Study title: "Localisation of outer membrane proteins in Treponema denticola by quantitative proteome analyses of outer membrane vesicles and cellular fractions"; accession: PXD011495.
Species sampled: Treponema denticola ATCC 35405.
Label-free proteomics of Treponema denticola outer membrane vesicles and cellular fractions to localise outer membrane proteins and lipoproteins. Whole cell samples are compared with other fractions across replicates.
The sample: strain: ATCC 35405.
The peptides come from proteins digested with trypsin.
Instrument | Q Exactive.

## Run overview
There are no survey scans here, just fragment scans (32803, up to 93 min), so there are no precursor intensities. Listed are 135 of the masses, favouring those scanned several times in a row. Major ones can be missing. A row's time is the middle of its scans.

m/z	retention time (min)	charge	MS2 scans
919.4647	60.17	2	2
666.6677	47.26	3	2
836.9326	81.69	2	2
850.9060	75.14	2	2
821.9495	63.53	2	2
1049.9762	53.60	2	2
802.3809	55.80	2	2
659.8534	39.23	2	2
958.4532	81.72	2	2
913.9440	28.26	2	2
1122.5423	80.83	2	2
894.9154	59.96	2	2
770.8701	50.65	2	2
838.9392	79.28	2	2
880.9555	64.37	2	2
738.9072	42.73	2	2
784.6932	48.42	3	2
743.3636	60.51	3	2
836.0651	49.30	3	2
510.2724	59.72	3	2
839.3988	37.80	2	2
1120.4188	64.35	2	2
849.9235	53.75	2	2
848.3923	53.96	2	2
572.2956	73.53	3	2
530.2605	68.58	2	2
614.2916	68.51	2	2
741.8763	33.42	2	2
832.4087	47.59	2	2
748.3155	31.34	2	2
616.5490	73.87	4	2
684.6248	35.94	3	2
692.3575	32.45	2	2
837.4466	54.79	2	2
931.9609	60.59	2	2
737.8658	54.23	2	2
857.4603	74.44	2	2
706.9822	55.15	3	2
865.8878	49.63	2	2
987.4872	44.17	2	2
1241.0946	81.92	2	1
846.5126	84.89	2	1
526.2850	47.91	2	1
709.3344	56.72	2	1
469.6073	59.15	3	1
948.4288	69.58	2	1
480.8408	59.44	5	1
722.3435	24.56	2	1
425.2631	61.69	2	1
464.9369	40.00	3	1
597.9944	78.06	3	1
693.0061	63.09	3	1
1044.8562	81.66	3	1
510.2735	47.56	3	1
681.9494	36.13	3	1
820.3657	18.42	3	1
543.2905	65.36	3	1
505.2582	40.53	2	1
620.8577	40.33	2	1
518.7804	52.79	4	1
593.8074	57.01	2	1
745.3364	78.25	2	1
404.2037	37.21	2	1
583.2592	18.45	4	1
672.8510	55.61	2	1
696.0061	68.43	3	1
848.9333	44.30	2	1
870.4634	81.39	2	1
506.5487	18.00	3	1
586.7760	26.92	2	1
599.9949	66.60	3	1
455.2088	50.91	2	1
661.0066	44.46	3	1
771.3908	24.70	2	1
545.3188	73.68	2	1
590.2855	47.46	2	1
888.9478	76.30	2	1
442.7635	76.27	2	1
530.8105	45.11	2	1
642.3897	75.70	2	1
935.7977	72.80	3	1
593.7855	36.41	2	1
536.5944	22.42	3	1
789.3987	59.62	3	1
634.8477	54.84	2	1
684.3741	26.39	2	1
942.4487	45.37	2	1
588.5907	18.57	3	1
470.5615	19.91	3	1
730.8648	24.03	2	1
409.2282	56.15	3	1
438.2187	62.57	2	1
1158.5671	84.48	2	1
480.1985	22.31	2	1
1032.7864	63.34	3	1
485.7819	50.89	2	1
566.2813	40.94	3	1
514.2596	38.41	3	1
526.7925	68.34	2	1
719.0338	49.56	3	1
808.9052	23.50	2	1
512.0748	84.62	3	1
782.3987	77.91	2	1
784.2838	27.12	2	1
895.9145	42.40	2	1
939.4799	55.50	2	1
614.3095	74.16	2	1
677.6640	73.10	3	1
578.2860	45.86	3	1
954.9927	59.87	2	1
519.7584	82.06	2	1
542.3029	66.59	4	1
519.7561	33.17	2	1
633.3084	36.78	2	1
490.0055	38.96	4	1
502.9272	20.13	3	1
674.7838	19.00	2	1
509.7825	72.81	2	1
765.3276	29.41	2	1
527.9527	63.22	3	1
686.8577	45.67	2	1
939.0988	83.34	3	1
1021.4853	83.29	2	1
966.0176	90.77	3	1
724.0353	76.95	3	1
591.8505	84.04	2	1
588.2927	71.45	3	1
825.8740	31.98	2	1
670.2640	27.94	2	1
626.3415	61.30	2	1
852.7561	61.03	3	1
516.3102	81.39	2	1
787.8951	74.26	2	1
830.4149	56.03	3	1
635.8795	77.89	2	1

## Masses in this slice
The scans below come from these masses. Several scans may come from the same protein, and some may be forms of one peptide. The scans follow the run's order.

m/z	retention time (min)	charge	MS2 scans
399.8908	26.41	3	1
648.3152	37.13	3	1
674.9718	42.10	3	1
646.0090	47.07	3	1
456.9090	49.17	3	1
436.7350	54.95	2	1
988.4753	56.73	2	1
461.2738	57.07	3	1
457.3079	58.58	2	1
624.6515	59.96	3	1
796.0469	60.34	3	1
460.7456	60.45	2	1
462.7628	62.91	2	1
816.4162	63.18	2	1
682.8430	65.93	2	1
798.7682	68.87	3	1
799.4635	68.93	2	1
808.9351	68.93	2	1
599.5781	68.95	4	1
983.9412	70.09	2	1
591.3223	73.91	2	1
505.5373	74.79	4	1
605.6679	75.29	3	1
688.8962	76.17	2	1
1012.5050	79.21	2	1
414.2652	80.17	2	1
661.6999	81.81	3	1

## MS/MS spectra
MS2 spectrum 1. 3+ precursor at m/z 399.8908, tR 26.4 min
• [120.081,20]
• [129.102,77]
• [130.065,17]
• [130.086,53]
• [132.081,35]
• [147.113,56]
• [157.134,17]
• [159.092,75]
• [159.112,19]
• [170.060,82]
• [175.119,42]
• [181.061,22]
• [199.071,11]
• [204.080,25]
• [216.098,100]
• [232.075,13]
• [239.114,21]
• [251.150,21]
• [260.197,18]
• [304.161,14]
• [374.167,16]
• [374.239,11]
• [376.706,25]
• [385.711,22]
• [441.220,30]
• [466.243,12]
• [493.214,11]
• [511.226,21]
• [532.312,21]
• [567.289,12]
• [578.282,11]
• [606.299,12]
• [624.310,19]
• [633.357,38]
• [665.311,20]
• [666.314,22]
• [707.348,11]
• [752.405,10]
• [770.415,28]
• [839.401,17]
Suggested sequence: VSQIHTSANIK, probability 99%
Source protein: RNA polymerase sigma-27 factor (fliA, Q73J92)
Matched peaks: y1-H2O 129.102, y1 147.113, y1-NH3 130.086, y6 633.357, y7 770.415, y7-H2O++ 376.706, y7++ 385.711, y5 532.312, a2 159.112, y2 260.197, internal TSAN 374.167, internal SQIH 466.243, y3 374.239, y7-H2O 752.405

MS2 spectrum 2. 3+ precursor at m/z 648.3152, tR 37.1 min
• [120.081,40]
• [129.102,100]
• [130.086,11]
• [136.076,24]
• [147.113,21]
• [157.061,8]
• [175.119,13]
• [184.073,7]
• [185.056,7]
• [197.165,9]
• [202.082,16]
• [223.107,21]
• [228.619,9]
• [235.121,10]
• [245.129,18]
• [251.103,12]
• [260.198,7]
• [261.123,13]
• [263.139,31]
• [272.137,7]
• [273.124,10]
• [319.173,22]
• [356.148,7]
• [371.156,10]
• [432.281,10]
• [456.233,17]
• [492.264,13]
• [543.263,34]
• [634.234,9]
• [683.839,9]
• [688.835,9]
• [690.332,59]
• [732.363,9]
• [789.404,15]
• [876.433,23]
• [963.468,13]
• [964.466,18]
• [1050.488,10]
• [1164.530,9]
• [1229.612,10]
Suggested sequence: KISYESANSSSVFSHGSR, probability 99%
Source protein: Polysaccharide deacetylase family protein (TDE_2434, Q73JI4)
Matched peaks: y6 690.332, imm. F 120.081, y5 543.263, imm. Y 136.076, y8 876.433, y3 319.173, internal SY-CO 223.107, y2-NH3 245.129, y4 456.233, internal NS 202.082, y7 789.404, y9 963.468, y1 175.119, internal SY 251.103, y10 1050.488, y4++ 228.619, y11 1164.530, internal NS-H2O 184.073, y5++ 272.137

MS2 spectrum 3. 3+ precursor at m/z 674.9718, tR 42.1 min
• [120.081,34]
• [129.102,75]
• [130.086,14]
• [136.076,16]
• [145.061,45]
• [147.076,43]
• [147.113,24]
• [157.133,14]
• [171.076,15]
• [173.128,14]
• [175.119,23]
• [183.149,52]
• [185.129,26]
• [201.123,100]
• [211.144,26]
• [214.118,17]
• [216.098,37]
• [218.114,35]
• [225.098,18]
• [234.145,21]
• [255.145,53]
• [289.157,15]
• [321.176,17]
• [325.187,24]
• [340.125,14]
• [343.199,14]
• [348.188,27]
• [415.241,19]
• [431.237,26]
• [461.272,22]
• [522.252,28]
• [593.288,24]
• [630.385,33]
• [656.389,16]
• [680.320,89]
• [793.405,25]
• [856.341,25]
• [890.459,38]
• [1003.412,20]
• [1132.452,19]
Suggested sequence: SGAVDSHSDFEPLSASNSSK via the M+1 peak, probability 99%
Source protein: Polysaccharide deacetylase family protein (TDE_2434, Q73JI4)
Matched peaks: internal LS 201.123, y7 680.320, y1-H2O 129.102, internal PL-CO 183.149, b2 145.061, y9 890.459, b3 216.098, y4++ 218.114, imm. F 120.081, y5 522.252, internal PL 211.144, y8 793.405, b9 856.341, y1 147.113, y6 593.288, y2 234.145, b10 1003.412, b11 1132.452, internal SH 225.098, y3 321.176, internal DSH 340.125, y1-NH3 130.086, internal LS-CO 173.128

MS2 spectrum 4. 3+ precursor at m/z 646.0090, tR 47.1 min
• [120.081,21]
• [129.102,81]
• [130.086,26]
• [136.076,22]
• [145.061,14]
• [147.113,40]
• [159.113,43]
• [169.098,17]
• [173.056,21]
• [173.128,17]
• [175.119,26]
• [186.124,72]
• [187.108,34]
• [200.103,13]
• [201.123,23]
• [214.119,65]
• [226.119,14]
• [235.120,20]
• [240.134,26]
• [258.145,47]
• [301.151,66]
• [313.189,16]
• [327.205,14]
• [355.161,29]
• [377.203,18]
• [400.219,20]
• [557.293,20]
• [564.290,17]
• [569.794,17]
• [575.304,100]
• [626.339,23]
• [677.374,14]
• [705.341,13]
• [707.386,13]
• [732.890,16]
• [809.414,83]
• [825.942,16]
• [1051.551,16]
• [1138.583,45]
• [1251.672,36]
Suggested sequence: N(deam)GISVNVLSNKPHPTTEK, probability 98%
Source protein: phosphoglycolate phosphatase (TDE_2716, Q73J60)
Matched peaks: y5 575.304, y7 809.414, y1-H2O 129.102, internal VN-CO 186.124, internal SVN 301.151, internal VN 214.119, a3 258.145, y10 1138.583, internal SV-CO 159.113, y1 147.113, y11 1251.672, internal SV 187.108, b4-H2O 355.161, y1-NH3 130.086, internal IS 201.123, y11++ 626.339, b2 173.056, y5-H2O 557.293, internal SVNV 400.219, internal PH 235.120, y3 377.203, internal IS-CO 173.128, internal SV-H2O 169.098, y10++ 569.794, y9 1051.551, internal VNV 313.189, y13++ 732.890, y15++ 825.942, a2 145.061, internal NVL 327.205

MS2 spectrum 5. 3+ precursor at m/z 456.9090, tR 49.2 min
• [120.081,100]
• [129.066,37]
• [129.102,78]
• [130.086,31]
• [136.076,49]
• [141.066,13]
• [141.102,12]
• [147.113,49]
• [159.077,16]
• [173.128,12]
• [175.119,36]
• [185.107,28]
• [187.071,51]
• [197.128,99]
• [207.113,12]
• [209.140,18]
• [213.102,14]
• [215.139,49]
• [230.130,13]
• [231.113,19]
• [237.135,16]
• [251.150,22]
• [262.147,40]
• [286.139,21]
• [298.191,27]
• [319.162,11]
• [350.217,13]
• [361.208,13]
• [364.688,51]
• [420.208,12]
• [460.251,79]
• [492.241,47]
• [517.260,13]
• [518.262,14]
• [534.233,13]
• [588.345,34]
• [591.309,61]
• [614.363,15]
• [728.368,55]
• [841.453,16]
Suggested sequence: EIGEVLHVTESR, probability 99%
Source protein: RNA polymerase sigma-27 factor (fliA, Q73J92)
Matched peaks: y5 591.309, y6 728.368, y6++ 364.688, a2 215.139, y4 492.241, y2 262.147, y1 175.119, internal GEV 286.139, y7 841.453, internal VLH 350.217

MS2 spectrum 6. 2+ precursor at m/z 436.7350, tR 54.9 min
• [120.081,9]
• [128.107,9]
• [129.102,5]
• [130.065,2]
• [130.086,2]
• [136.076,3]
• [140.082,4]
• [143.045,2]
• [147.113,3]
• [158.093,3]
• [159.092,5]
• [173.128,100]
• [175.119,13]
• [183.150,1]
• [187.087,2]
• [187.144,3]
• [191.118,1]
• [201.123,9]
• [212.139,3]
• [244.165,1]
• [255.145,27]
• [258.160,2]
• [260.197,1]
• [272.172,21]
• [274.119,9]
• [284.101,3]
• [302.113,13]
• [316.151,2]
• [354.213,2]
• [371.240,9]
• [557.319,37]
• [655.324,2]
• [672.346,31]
Suggested sequence: SIDWVPR, probability 99%
Source protein: RNA polymerase sigma-27 factor (fliA, Q73J92)
Matched peaks: a2 173.128, y4 557.319, y5 672.346, y2-NH3 255.145, y2 272.172, internal DW 302.113, y1 175.119, internal DW-CO 274.119, b2 201.123, y3 371.240, imm. W 159.092, y1-NH3 158.093, b3 316.151, y3-NH3 354.213, y5-NH3 655.324

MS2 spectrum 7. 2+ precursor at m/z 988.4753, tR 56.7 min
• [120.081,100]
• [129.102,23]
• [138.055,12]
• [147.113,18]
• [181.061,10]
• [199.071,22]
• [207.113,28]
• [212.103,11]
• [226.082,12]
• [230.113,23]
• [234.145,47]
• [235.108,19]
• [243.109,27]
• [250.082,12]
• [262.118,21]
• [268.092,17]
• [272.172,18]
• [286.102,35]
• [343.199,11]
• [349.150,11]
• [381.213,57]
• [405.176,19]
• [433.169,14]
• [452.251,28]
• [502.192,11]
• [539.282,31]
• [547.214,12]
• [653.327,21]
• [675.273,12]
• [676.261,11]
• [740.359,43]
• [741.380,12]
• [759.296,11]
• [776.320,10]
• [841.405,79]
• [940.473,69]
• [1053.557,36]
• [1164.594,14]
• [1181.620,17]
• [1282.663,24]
Suggested sequence: ESSFNQTQIVTSNSAFSK via the M+1 peak, probability 99%
Source protein: Lipoprotein (TDE_0223, Q73R68)
Matched peaks: imm. F 120.081, y8 841.405, y9 940.473, y3 381.213, y2 234.145, y7 740.359, y10 1053.557, b3-H2O 286.102, y5 539.282, y4 452.251, internal SF-CO 207.113, internal NQ 243.109, y12 1282.663, internal QT 230.113, y1-H2O 129.102, b2-H2O 199.071, internal FN 262.118, y6 653.327, internal SF 235.108, y1 147.113, y11 1181.620, b4-H2O 433.169, y11-NH3 1164.594, b5-H2O 547.214, b6-H2O 675.273, internal TQI 343.199, b6-NH3 676.261, internal SFN 349.150, internal QT-H2O 212.103, b7-H2O 776.320

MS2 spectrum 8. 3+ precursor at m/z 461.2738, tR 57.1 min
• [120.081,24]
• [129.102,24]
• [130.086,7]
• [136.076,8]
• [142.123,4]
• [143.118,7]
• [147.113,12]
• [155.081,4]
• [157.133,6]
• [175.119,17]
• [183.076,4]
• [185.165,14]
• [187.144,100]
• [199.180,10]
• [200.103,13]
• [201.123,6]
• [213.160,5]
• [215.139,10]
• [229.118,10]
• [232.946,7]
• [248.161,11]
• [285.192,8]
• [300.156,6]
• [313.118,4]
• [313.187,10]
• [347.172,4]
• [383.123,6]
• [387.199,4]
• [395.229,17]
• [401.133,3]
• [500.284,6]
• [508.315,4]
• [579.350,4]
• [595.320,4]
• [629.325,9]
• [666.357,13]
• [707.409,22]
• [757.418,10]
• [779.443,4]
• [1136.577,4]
Suggested sequence: VIVEAIKELPDR, probability 90%
Source protein: RNA polymerase sigma-27 factor (fliA, Q73J92)
Matched peaks: y1 175.119, a2 185.165, y6 757.418, y5 629.325, y4 500.284, b2 213.160, y3 387.199

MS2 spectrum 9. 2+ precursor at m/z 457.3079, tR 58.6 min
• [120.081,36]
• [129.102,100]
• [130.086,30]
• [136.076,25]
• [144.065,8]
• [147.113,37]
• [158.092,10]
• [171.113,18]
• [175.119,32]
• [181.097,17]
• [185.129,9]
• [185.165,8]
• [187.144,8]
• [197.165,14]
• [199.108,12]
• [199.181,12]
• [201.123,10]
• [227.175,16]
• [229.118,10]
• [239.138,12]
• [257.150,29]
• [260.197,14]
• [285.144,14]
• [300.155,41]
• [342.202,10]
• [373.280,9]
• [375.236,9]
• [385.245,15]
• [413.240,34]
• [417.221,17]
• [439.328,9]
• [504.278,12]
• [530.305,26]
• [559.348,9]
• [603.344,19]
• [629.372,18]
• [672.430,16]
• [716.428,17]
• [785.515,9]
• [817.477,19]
Suggested sequence: KLLADLIK, probability 90%; KIGEILLK, probability 10%
The evidence is split between these peptides.
Source protein: phosphoglycolate phosphatase (TDE_2716, Q73J60)
Matched peaks, taking the likeliest candidate: y1-H2O 129.102, y1 147.113, y1-NH3 130.086, y6 672.430, y2 260.197, y3 373.280, y5 559.348, y7 785.515

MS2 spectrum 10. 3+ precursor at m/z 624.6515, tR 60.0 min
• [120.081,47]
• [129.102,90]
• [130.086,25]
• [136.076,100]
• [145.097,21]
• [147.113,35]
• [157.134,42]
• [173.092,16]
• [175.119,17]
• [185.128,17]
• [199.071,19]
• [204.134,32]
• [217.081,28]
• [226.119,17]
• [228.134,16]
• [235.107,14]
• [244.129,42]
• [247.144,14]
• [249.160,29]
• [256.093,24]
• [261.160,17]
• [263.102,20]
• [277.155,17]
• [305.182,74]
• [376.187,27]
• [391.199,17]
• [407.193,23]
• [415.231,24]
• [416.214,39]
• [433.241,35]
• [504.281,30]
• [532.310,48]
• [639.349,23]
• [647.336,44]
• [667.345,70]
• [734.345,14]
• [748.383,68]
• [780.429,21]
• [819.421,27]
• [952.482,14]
Suggested sequence: KDFLYIGDTATDVQTGK, probability 99%
Source protein: phosphoglycolate phosphatase (TDE_2716, Q73J60)
Matched peaks: imm. Y 136.076, y1-H2O 129.102, y3 305.182, b5 667.345, y7 748.383, y5 532.310, imm. F 120.081, y6 647.336, b2 244.129, y4-NH3 416.214, y1 147.113, y4 433.241, y2 204.134, b4 504.281, internal LY-CO 249.160, internal DT 217.081, internal DFL 376.187, y8 819.421, y1-NH3 130.086, y4-H2O 415.231, a5 639.349, b6 780.429, internal TA-CO 145.097, internal DF 263.102, internal DT-H2O 199.071, internal FL 261.160, b3 391.199, b2-H2O 226.119, internal LY 277.155, internal VQ 228.134, internal TA 173.092, b8 952.482, internal DF-CO 235.107

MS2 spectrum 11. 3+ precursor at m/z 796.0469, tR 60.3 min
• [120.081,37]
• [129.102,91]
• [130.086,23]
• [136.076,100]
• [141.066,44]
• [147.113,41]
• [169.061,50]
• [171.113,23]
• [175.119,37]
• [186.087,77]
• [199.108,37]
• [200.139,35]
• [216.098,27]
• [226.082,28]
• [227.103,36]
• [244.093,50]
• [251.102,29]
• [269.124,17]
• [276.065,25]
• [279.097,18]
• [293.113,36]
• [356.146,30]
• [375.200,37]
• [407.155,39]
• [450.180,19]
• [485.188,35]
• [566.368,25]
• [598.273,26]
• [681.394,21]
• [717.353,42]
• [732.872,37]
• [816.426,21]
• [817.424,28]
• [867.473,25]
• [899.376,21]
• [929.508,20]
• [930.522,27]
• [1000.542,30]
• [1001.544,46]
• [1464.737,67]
Suggested sequence: ANTDYENIPEEELWDKYKK via the M+1 peak, probability 90%
Source protein: RNA polymerase sigma-27 factor (fliA, Q73J92)
Matched peaks: imm. Y 136.076, y1-H2O 129.102, b2 186.087, y11 1464.737, b2-NH3 169.061, y1 147.113, internal YEN 407.155, y11++ 732.872, internal PEEE 485.188, internal PEE 356.146, internal PEEEL 598.273, y4 566.368, y6 867.473, y1-NH3 130.086, y5 681.394, b3-H2O 269.124

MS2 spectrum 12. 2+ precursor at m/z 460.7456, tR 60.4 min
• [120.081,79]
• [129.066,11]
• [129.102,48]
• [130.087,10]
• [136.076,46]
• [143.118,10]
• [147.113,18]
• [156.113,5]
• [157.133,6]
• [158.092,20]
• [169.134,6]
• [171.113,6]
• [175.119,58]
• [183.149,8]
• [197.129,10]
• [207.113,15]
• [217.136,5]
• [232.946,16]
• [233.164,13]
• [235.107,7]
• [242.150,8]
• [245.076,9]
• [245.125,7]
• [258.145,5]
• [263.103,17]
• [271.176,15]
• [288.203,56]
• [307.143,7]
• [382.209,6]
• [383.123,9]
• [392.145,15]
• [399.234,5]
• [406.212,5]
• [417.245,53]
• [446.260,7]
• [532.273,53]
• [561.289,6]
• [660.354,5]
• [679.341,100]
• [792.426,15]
Suggested sequence: GAIFDELR, probability 99%
Source protein: RNA polymerase sigma-27 factor (fliA, Q73J92)
Matched peaks: y5 679.341, imm. F 120.081, y1 175.119, y2 288.203, y4 532.273, y3 417.245, y1-NH3 158.092, internal FD 263.103, y2-NH3 271.176, y6 792.426, internal FDE 392.145, b2 129.066, internal DE 245.076, b3 242.150, internal FD-CO 235.107, y3-H2O 399.234

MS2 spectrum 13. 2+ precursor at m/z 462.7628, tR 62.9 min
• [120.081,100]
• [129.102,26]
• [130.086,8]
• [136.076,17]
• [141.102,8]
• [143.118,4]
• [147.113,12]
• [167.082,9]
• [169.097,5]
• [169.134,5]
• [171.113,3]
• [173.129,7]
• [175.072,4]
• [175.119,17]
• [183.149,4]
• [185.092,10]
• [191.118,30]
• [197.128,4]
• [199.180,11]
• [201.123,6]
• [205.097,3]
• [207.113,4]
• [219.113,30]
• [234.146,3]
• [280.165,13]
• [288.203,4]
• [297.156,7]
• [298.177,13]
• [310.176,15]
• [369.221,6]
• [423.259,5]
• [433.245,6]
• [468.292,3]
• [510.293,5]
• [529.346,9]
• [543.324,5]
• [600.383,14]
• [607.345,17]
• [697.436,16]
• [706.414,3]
Suggested sequence: FAVPSLYK, probability 99%
Source protein: Polysaccharide deacetylase family protein (TDE_2434, Q73JI4)
Matched peaks: imm. F 120.081, b2 219.113, a2 191.118, y1-H2O 129.102, y5 607.345, imm. Y 136.076, y2 310.176, internal PSL 298.177, internal PSL-H2O 280.165, y1 147.113, internal PS 185.092, internal PS-H2O 167.082, y1-NH3 130.086, internal SL-CO 173.129, internal SL 201.123, y4 510.293, internal VP-CO 169.134, y3 423.259, internal VP 197.128, internal AV-CO 143.118, internal AV 171.113, y6 706.414

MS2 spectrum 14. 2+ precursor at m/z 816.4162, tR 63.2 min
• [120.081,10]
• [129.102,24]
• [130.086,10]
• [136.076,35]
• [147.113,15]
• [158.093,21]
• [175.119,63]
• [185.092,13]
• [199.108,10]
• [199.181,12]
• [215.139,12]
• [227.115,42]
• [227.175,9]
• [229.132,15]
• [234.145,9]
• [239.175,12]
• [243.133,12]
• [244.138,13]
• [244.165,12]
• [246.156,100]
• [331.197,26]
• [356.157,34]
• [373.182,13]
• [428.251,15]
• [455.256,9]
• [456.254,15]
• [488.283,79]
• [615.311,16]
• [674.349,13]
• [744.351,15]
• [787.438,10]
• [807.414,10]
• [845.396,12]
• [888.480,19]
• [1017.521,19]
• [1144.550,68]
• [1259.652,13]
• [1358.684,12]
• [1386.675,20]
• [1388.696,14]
Suggested sequence: SREIEETIADLEAR, probability 99%
Source protein: RNA polymerase sigma-27 factor (fliA, Q73J92)
Matched peaks: y2 246.156, y4 488.283, b10 1144.550, y1 175.119, b2-NH3 227.115, b3-NH3 356.157, y1-NH3 158.093, b12 1386.675, y9 1017.521, y8 888.480, b5 615.311, b6 744.351, y2-NH3 229.132, y12 1388.696, b2 244.138, y6 674.349, y11 1259.652, b3 373.182, internal TI 215.139, a12 1358.684, internal EI 243.133, b7 845.396, y7 787.438, precursor-H2O++ 807.414

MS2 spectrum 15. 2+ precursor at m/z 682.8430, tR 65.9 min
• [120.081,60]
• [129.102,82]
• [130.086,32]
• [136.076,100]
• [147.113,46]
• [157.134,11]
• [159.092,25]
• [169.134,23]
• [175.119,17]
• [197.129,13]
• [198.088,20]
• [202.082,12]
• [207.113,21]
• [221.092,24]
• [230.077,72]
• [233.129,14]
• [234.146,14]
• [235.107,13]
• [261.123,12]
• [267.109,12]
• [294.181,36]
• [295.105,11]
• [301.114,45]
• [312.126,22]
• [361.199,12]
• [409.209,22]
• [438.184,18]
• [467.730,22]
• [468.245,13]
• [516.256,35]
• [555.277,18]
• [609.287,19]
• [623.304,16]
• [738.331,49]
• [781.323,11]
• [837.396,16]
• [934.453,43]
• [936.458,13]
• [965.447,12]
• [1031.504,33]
Suggested sequence: YGIPPVDAEEFK, probability 99%
Source protein: phosphoglycolate phosphatase (TDE_2716, Q73J60)
Matched peaks: imm. Y 136.076, y1-H2O 129.102, imm. F 120.081, y6 738.331, y1 147.113, y8 934.453, y2 294.181, y9++ 516.256, y9 1031.504, y1-NH3 130.086, b2 221.092, internal PV-CO 169.134, internal PPVD 409.209, y8++ 467.730, internal PPVDAE 609.287, y5 623.304, y7 837.396, internal PV 197.129

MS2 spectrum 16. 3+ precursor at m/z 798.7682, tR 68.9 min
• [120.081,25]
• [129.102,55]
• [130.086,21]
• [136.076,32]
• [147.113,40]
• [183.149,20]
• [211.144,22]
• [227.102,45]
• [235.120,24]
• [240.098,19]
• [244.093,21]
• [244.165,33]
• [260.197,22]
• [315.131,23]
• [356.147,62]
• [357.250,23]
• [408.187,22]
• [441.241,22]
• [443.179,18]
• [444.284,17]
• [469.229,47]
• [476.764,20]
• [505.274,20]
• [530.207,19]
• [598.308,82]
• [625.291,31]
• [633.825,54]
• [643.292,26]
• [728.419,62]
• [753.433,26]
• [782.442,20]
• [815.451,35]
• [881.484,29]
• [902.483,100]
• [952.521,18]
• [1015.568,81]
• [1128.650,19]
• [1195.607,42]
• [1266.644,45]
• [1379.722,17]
Suggested sequence: KRPELEQAGADAIISSPEEILK, probability 99%
Source protein: phosphoglycolate phosphatase (TDE_2716, Q73J60)
Matched peaks: y8 902.483, b11++ 598.308, y9 1015.568, y6 728.419, internal PEE 356.147, y1-H2O 129.102, b12++ 633.825, internal PELE 469.229, internal PE 227.102, b12 1266.644, b11 1195.607, y1 147.113, y7 815.451, b7 881.484, internal AGAD 315.131, b7++ 441.241, y2 260.197, internal GAD 244.093, y1-NH3 130.086, b8++ 476.764, b9++ 505.274, y10 1128.650, b8 952.521, internal SPEE 443.179, b13 1379.722

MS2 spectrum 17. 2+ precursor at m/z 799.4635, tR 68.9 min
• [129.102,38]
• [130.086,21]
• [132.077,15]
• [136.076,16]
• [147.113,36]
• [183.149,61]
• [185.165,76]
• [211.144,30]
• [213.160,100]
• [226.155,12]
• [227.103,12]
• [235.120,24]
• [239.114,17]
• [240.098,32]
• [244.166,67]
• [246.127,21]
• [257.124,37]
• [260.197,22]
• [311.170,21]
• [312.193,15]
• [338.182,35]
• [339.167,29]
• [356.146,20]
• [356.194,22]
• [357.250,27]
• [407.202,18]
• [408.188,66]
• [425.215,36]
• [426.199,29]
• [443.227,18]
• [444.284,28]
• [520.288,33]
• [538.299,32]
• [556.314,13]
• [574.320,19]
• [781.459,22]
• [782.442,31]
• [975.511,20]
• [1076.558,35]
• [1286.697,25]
Suggested sequence: IVVPLTSNTVNAELK, probability 99%
Source protein: mRNA interferase (TDE_2564, Q73K01)
Matched peaks: b2 213.160, a2 185.165, y1-H2O 129.102, y1 147.113, y10 1076.558, y12 1286.697, y2 260.197, y1-NH3 130.086, y9 975.511, y5 574.320, internal PLT 312.193, y5-H2O 556.314

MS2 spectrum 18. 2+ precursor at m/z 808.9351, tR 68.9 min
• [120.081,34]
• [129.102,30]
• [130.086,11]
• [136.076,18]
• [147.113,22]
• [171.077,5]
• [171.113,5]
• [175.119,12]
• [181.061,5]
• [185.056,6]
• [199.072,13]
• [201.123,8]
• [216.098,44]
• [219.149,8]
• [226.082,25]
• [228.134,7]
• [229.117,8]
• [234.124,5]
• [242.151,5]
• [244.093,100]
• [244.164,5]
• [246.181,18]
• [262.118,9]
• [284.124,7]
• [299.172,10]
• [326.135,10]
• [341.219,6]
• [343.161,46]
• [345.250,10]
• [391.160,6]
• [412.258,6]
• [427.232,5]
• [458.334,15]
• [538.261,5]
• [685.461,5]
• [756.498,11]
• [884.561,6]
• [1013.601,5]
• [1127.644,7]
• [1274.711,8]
Suggested sequence: NEVFNEQANILVVK, probability 99%
Source protein: Lipoprotein (TDE_0223, Q73R68)
Matched peaks: b2 244.093, b3 343.161, a2 216.098, imm. F 120.081, y1-H2O 129.102, b2-H2O 226.082, y1 147.113, y2 246.181, y4 458.334, y1-NH3 130.086, y7 756.498, y3 345.250, internal ANI 299.172, b3-NH3 326.135, internal FN 262.118, y11 1274.711, internal EV-CO 201.123, internal EV 229.117, y10 1127.644, internal NI 228.134, y8 884.561, internal NIL 341.219, internal FNE 391.160, internal ANIL 412.258, y6 685.461, y9 1013.601, internal QANI 427.232, internal FN-CO 234.124

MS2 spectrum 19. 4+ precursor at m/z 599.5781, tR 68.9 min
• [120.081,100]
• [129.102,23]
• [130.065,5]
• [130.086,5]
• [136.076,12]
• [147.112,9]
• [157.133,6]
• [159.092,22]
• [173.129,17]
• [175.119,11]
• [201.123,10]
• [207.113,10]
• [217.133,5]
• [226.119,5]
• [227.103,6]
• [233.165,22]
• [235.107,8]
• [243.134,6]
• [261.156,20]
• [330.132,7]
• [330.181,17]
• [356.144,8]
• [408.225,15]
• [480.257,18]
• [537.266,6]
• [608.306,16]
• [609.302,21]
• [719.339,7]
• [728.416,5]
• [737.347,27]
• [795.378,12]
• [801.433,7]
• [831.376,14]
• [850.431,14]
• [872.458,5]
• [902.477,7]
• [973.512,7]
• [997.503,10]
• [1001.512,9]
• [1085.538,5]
Suggested sequence: KRPELEQAGADAIISSPEEILK via the M+1 peak, probability 60%; something else, probability 40%
Source protein: phosphoglycolate phosphatase (TDE_2716, Q73J60), if the peptide is right
Matched peaks: y1-H2O 129.102, y7++ 408.225, y1 147.112, y8 902.477, y1-NH3 130.086, y6 728.416

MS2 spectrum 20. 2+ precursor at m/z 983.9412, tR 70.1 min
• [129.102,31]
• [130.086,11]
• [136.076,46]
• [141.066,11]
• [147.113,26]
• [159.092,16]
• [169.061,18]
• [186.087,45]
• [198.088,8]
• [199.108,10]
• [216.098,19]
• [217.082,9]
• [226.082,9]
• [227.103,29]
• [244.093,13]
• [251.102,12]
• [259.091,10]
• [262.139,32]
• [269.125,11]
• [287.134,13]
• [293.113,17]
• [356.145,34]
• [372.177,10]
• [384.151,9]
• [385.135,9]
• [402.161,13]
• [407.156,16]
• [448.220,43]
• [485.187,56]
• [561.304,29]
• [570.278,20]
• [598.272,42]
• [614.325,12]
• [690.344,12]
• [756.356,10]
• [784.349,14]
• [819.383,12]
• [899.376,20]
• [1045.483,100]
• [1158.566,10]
Suggested sequence: ANTDYENIPEEELWDK via the M+1 peak, probability 99%
Source protein: RNA polymerase sigma-27 factor (fliA, Q73J92)
Matched peaks: y8 1045.483, internal PEEE 485.187, imm. Y 136.076, b2 186.087, y3 448.220, internal PEEEL 598.272, internal PEE 356.145, y2 262.139, y1-H2O 129.102, y4 561.304, internal PE 227.103, y1 147.113, internal NT 216.098, b2-NH3 169.061, internal YE 293.113, internal YEN 407.156, imm. W 159.092, internal PEEELW 784.349, b4 402.161, b3 287.134, internal EN 244.093, y5 690.344, y6 819.383, b3-H2O 269.125, y1-NH3 130.086, internal EEL 372.177, internal PE-CO 199.108, y9 1158.566, internal EE 259.091, b4-H2O 384.151, internal EN-H2O 226.082, internal TD 217.082, b4-NH3 385.135, internal NT-H2O 198.088

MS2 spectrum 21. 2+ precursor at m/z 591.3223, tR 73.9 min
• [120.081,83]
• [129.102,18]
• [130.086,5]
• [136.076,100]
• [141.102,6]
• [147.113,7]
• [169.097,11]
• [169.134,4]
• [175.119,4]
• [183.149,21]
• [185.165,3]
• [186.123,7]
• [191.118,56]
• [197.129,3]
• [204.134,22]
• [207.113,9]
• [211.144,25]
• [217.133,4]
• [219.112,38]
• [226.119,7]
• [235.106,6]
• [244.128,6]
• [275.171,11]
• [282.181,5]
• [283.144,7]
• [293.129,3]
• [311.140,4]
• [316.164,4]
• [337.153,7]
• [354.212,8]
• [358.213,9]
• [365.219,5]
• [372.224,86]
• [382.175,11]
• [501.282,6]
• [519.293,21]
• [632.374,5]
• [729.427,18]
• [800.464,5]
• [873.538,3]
Suggested sequence: AFYAPLFPAGK, probability 99%
Source protein: Polysaccharide deacetylase family protein (TDE_2434, Q73JI4)
Matched peaks: imm. Y 136.076, y4 372.224, imm. F 120.081, a2 191.118, b2 219.112, internal PL 211.144, y2 204.134, y5 519.293, internal PL-CO 183.149, y1-H2O 129.102, y7 729.427, b3 382.175, y3 275.171, internal AP 169.097, internal YA-CO 207.113, internal PLF 358.213, y4-H2O 354.212, y2-H2O 186.123, internal PAG 226.119, y1 147.113, internal FY-CO 283.144, internal AP-CO 141.102, internal YA 235.106, y1-NH3 130.086, y6 632.374, y7++ 365.219, y8 800.464, internal APL 282.181, internal FPA 316.164, internal FY 311.140

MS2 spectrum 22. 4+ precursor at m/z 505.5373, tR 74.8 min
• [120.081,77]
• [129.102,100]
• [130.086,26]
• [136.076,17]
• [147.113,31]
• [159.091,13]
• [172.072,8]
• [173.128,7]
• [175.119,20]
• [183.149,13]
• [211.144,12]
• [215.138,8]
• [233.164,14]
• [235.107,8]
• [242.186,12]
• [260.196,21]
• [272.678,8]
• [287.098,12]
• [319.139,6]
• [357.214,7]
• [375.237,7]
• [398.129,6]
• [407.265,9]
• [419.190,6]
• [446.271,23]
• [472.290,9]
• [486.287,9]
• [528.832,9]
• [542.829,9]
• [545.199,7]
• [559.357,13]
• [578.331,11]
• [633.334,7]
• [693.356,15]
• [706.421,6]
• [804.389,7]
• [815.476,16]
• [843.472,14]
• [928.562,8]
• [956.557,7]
Suggested sequence: LKDFITRPLLEDGNFLK, probability 99%
Source protein: Polysaccharide deacetylase family protein (TDE_2434, Q73JI4)
Matched peaks: y1-H2O 129.102, imm. F 120.081, y1 147.113, y1-NH3 130.086, y2 260.196, y6 693.356, internal DGN 287.098, b2 242.186, y5 578.331, b9++ 542.829, b8++ 486.287, y3 407.265, b3 357.214, y7-H2O 804.389, internal GNF 319.139

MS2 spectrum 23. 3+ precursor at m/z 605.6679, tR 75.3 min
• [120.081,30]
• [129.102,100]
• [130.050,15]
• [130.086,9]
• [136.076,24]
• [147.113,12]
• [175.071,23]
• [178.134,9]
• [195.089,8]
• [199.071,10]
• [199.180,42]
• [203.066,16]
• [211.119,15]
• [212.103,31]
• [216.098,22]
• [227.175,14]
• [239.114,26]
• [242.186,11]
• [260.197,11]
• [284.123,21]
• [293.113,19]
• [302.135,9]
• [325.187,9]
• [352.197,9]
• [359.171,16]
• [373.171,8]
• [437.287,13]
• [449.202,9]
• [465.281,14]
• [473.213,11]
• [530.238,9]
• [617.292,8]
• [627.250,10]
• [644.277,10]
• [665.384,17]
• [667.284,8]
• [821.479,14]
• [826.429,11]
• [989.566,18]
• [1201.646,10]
Suggested sequence: DSVALKPDPAGVYEILK, probability 99%
Source protein: phosphoglycolate phosphatase (TDE_2716, Q73J60)
Matched peaks: y1-H2O 129.102, imm. Y 136.076, a2 175.071, b3-H2O 284.123, y9 989.566, y5 665.384, b2 203.066, y7 821.479, y1 147.113, y2 260.197, y2-H2O 242.186, b8 826.429, y11 1201.646, internal PAGV 325.187, b3 302.135, internal GVYE 449.202, y1-NH3 130.086, b4 373.171, internal PAGVYE 617.292

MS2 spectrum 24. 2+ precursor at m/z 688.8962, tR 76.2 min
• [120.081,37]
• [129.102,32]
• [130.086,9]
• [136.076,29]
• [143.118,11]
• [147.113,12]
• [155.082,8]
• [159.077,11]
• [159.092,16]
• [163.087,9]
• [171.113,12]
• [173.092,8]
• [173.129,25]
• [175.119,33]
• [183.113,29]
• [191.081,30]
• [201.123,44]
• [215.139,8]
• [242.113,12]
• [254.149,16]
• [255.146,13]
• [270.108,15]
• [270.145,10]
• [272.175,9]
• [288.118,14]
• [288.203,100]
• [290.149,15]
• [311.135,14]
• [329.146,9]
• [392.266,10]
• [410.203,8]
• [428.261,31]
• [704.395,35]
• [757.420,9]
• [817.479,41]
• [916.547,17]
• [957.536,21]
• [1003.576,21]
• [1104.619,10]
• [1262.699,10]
Suggested sequence: ISATSVISLTDLR via the M+1 peak, probability 99%
Source protein: RNA polymerase sigma-27 factor (fliA, Q73J92)
Matched peaks: y2 288.203, b2 201.123, y7 817.479, y6 704.395, y1 175.119, b2-H2O 183.113, a2 173.129, y9 1003.576, y8 916.547, b3-H2O 254.149, internal SA 159.077, y10 1104.619, y12 1262.699, internal LT 215.139, internal AT-H2O 155.082, internal AT 173.092

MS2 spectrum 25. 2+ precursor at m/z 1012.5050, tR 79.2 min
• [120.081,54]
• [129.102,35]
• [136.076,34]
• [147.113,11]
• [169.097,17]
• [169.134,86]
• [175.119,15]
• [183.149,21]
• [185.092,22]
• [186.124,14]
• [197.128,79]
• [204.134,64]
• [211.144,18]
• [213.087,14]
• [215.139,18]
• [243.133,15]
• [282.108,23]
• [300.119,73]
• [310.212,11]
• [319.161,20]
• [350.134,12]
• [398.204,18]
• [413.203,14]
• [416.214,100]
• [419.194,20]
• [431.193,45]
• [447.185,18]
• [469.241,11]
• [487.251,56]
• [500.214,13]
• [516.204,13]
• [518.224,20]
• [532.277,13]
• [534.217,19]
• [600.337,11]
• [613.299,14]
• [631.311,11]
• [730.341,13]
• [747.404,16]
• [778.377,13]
Suggested sequence: IPSDFSPAFDSIFIAPDGK, probability 99%
Source protein: Polysaccharide deacetylase family protein (TDE_2434, Q73JI4)
Matched peaks: y4 416.214, internal PSD 300.119, y2 204.134, y5 487.251, imm. F 120.081, internal PAFD 431.193, y1-H2O 129.102, internal PSD-H2O 282.108, a2 183.149, internal PAFDS 518.224, y3 319.161, internal PSDFS 534.217, y4-H2O 398.204, b2 211.144, internal PSDF 447.185, y7 747.404, b4 413.203, y2-H2O 186.124, internal SDF 350.134, y1 147.113, internal PAFDSI 631.311, y5-H2O 469.241, y6 600.337

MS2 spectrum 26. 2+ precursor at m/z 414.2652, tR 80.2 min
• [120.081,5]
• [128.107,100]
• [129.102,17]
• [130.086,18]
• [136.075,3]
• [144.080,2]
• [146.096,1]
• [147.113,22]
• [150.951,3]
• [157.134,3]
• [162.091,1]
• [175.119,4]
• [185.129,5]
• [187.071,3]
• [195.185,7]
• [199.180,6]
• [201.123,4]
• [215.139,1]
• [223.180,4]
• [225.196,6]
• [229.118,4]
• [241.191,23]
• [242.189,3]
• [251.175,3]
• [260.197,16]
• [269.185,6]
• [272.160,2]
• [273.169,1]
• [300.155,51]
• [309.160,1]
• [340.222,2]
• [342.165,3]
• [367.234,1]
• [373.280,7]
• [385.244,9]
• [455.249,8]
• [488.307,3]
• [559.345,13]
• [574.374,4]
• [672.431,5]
Compared with scan 9, this peptide measures about 86.09 Da lighter. Recurring here: scan 9's y1, y2, y3, y5 and y6.
Suggested sequence: (ac)-LLADLIK, probability 90%
Source protein: phosphoglycolate phosphatase (TDE_2716, Q73J60)
Matched peaks: a1 128.107, internal LAD 300.155, a2 241.191, y1 147.113, y1-NH3 130.086, y1-H2O 129.102, y2 260.197, y5 559.345, b4 455.249, y3 373.280, b2 269.185, y6 672.431, internal LA 185.129, internal DL-CO 201.123, internal DL 229.118, b2-H2O 251.175, y4 488.307, internal AD 187.071, internal LA-CO 157.134, b3 340.222

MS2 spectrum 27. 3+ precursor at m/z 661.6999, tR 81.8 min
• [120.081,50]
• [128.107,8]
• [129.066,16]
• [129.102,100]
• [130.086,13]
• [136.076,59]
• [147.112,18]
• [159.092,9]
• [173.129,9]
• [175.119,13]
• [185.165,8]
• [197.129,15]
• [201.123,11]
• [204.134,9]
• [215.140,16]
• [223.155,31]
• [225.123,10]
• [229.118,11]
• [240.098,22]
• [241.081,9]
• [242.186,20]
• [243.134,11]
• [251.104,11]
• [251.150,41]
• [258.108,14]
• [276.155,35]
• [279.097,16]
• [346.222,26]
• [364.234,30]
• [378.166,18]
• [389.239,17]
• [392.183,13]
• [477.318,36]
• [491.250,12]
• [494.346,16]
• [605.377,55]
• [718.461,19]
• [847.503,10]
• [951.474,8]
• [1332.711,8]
Suggested sequence: HILLQIEQEIDYVLKE, probability 99%
Source protein: mRNA interferase (TDE_2564, Q73K01)
Matched peaks: imm. Y 136.076, b5 605.377, b2 251.150, b4 477.318, y2 276.155, a2 223.155, b3 364.234, b3-H2O 346.222, internal EQ-H2O 240.098, internal LK 242.186, b6 718.461, internal DYV 378.166, y3 389.239, internal IE-CO 215.140, internal DY 279.097, internal EQ 258.108, internal IDY 392.183, internal IDYV 491.250, internal DY-CO 251.104, internal ID-CO 201.123, internal ID 229.118, internal IE 243.134, b7 847.503, internal IE-H2O 225.123, b11 1332.711

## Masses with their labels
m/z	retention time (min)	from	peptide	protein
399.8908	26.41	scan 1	VSQIHTSANIK	fliA
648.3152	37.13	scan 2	KISYESANSSSVFSHGSR	Polysaccharide deacetylase family protein (Q73JI4)
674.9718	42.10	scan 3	SGAVDSHSDFEPLSASNSSK via the M+1 peak	Polysaccharide deacetylase family protein (Q73JI4)
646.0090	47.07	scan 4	N(deam)GISVNVLSNKPHPTTEK	phosphoglycolate phosphatase (Q73J60)
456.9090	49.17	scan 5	EIGEVLHVTESR	fliA
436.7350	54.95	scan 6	SIDWVPR	fliA
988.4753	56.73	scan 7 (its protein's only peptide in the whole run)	ESSFNQTQIVTSNSAFSK via the M+1 peak	Lipoprotein (Q73R68) (rests on one peptide)
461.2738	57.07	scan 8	VIVEAIKELPDR	fliA
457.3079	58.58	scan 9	KLLADLIK	phosphoglycolate phosphatase (Q73J60)
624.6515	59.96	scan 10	KDFLYIGDTATDVQTGK	phosphoglycolate phosphatase (Q73J60)
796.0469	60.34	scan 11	ANTDYENIPEEELWDKYKK via the M+1 peak	fliA
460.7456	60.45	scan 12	GAIFDELR	fliA
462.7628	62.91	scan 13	FAVPSLYK	Polysaccharide deacetylase family protein (Q73JI4)
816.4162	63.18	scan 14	SREIEETIADLEAR	fliA
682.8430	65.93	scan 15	YGIPPVDAEEFK	phosphoglycolate phosphatase (Q73J60)
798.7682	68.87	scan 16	KRPELEQAGADAIISSPEEILK	phosphoglycolate phosphatase (Q73J60)
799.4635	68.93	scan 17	IVVPLTSNTVNAELK	mRNA interferase (Q73K01)
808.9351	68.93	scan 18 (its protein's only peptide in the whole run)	NEVFNEQANILVVK	Lipoprotein (Q73R68) (rests on one peptide)
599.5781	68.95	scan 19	KRPELEQAGADAIISSPEEILK via the M+1 peak (uncertain)	phosphoglycolate phosphatase (Q73J60), if the peptide is right
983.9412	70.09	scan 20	ANTDYENIPEEELWDK via the M+1 peak	fliA
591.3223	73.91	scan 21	AFYAPLFPAGK	Polysaccharide deacetylase family protein (Q73JI4)
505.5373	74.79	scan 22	LKDFITRPLLEDGNFLK	Polysaccharide deacetylase family protein (Q73JI4)
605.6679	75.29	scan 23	DSVALKPDPAGVYEILK	phosphoglycolate phosphatase (Q73J60)
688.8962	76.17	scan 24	ISATSVISLTDLR via the M+1 peak	fliA
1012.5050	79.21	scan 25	IPSDFSPAFDSIFIAPDGK	Polysaccharide deacetylase family protein (Q73JI4)
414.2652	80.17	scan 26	(ac)-LLADLIK	phosphoglycolate phosphatase (Q73J60)
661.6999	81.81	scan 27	HILLQIEQEIDYVLKE	mRNA interferase (Q73K01)

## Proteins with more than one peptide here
- Scans 1, 5, 6, 8, 11, 12, 14, 20 and 24: 9 peptides of RNA polymerase sigma-27 factor (fliA, Q73J92). These scans cover residues 2-20, 91-105, 111-124, 152-164, 199-210 and 227-249 of its 262 residues.
- Scans 2, 3, 13, 21, 22 and 25: 6 peptides of Polysaccharide deacetylase family protein (TDE_2434, Q73JI4). These scans cover residues 99-118, 245-255, 260-278, 534-550, 556-573 and 716-723 of its 785 residues.
- Scans 4, 9, 10, 15, 16, 23 and 26: 7 peptides of phosphoglycolate phosphatase (TDE_2716, Q73J60). These scans cover residues 31-42, 95-120, 139-155, 162-178 and 193-214 of its 218 residues. Scan 19 may belong here too.
- Scans 7 and 18: 2 peptides of Lipoprotein (TDE_0223, Q73R68). These scans cover residues 31-48 and 194-207 of its 219 residues.
- Scans 17 and 27: 2 peptides of mRNA interferase (TDE_2564, Q73K01). These scans cover residues 42-56 and 97-112 of its 112 residues.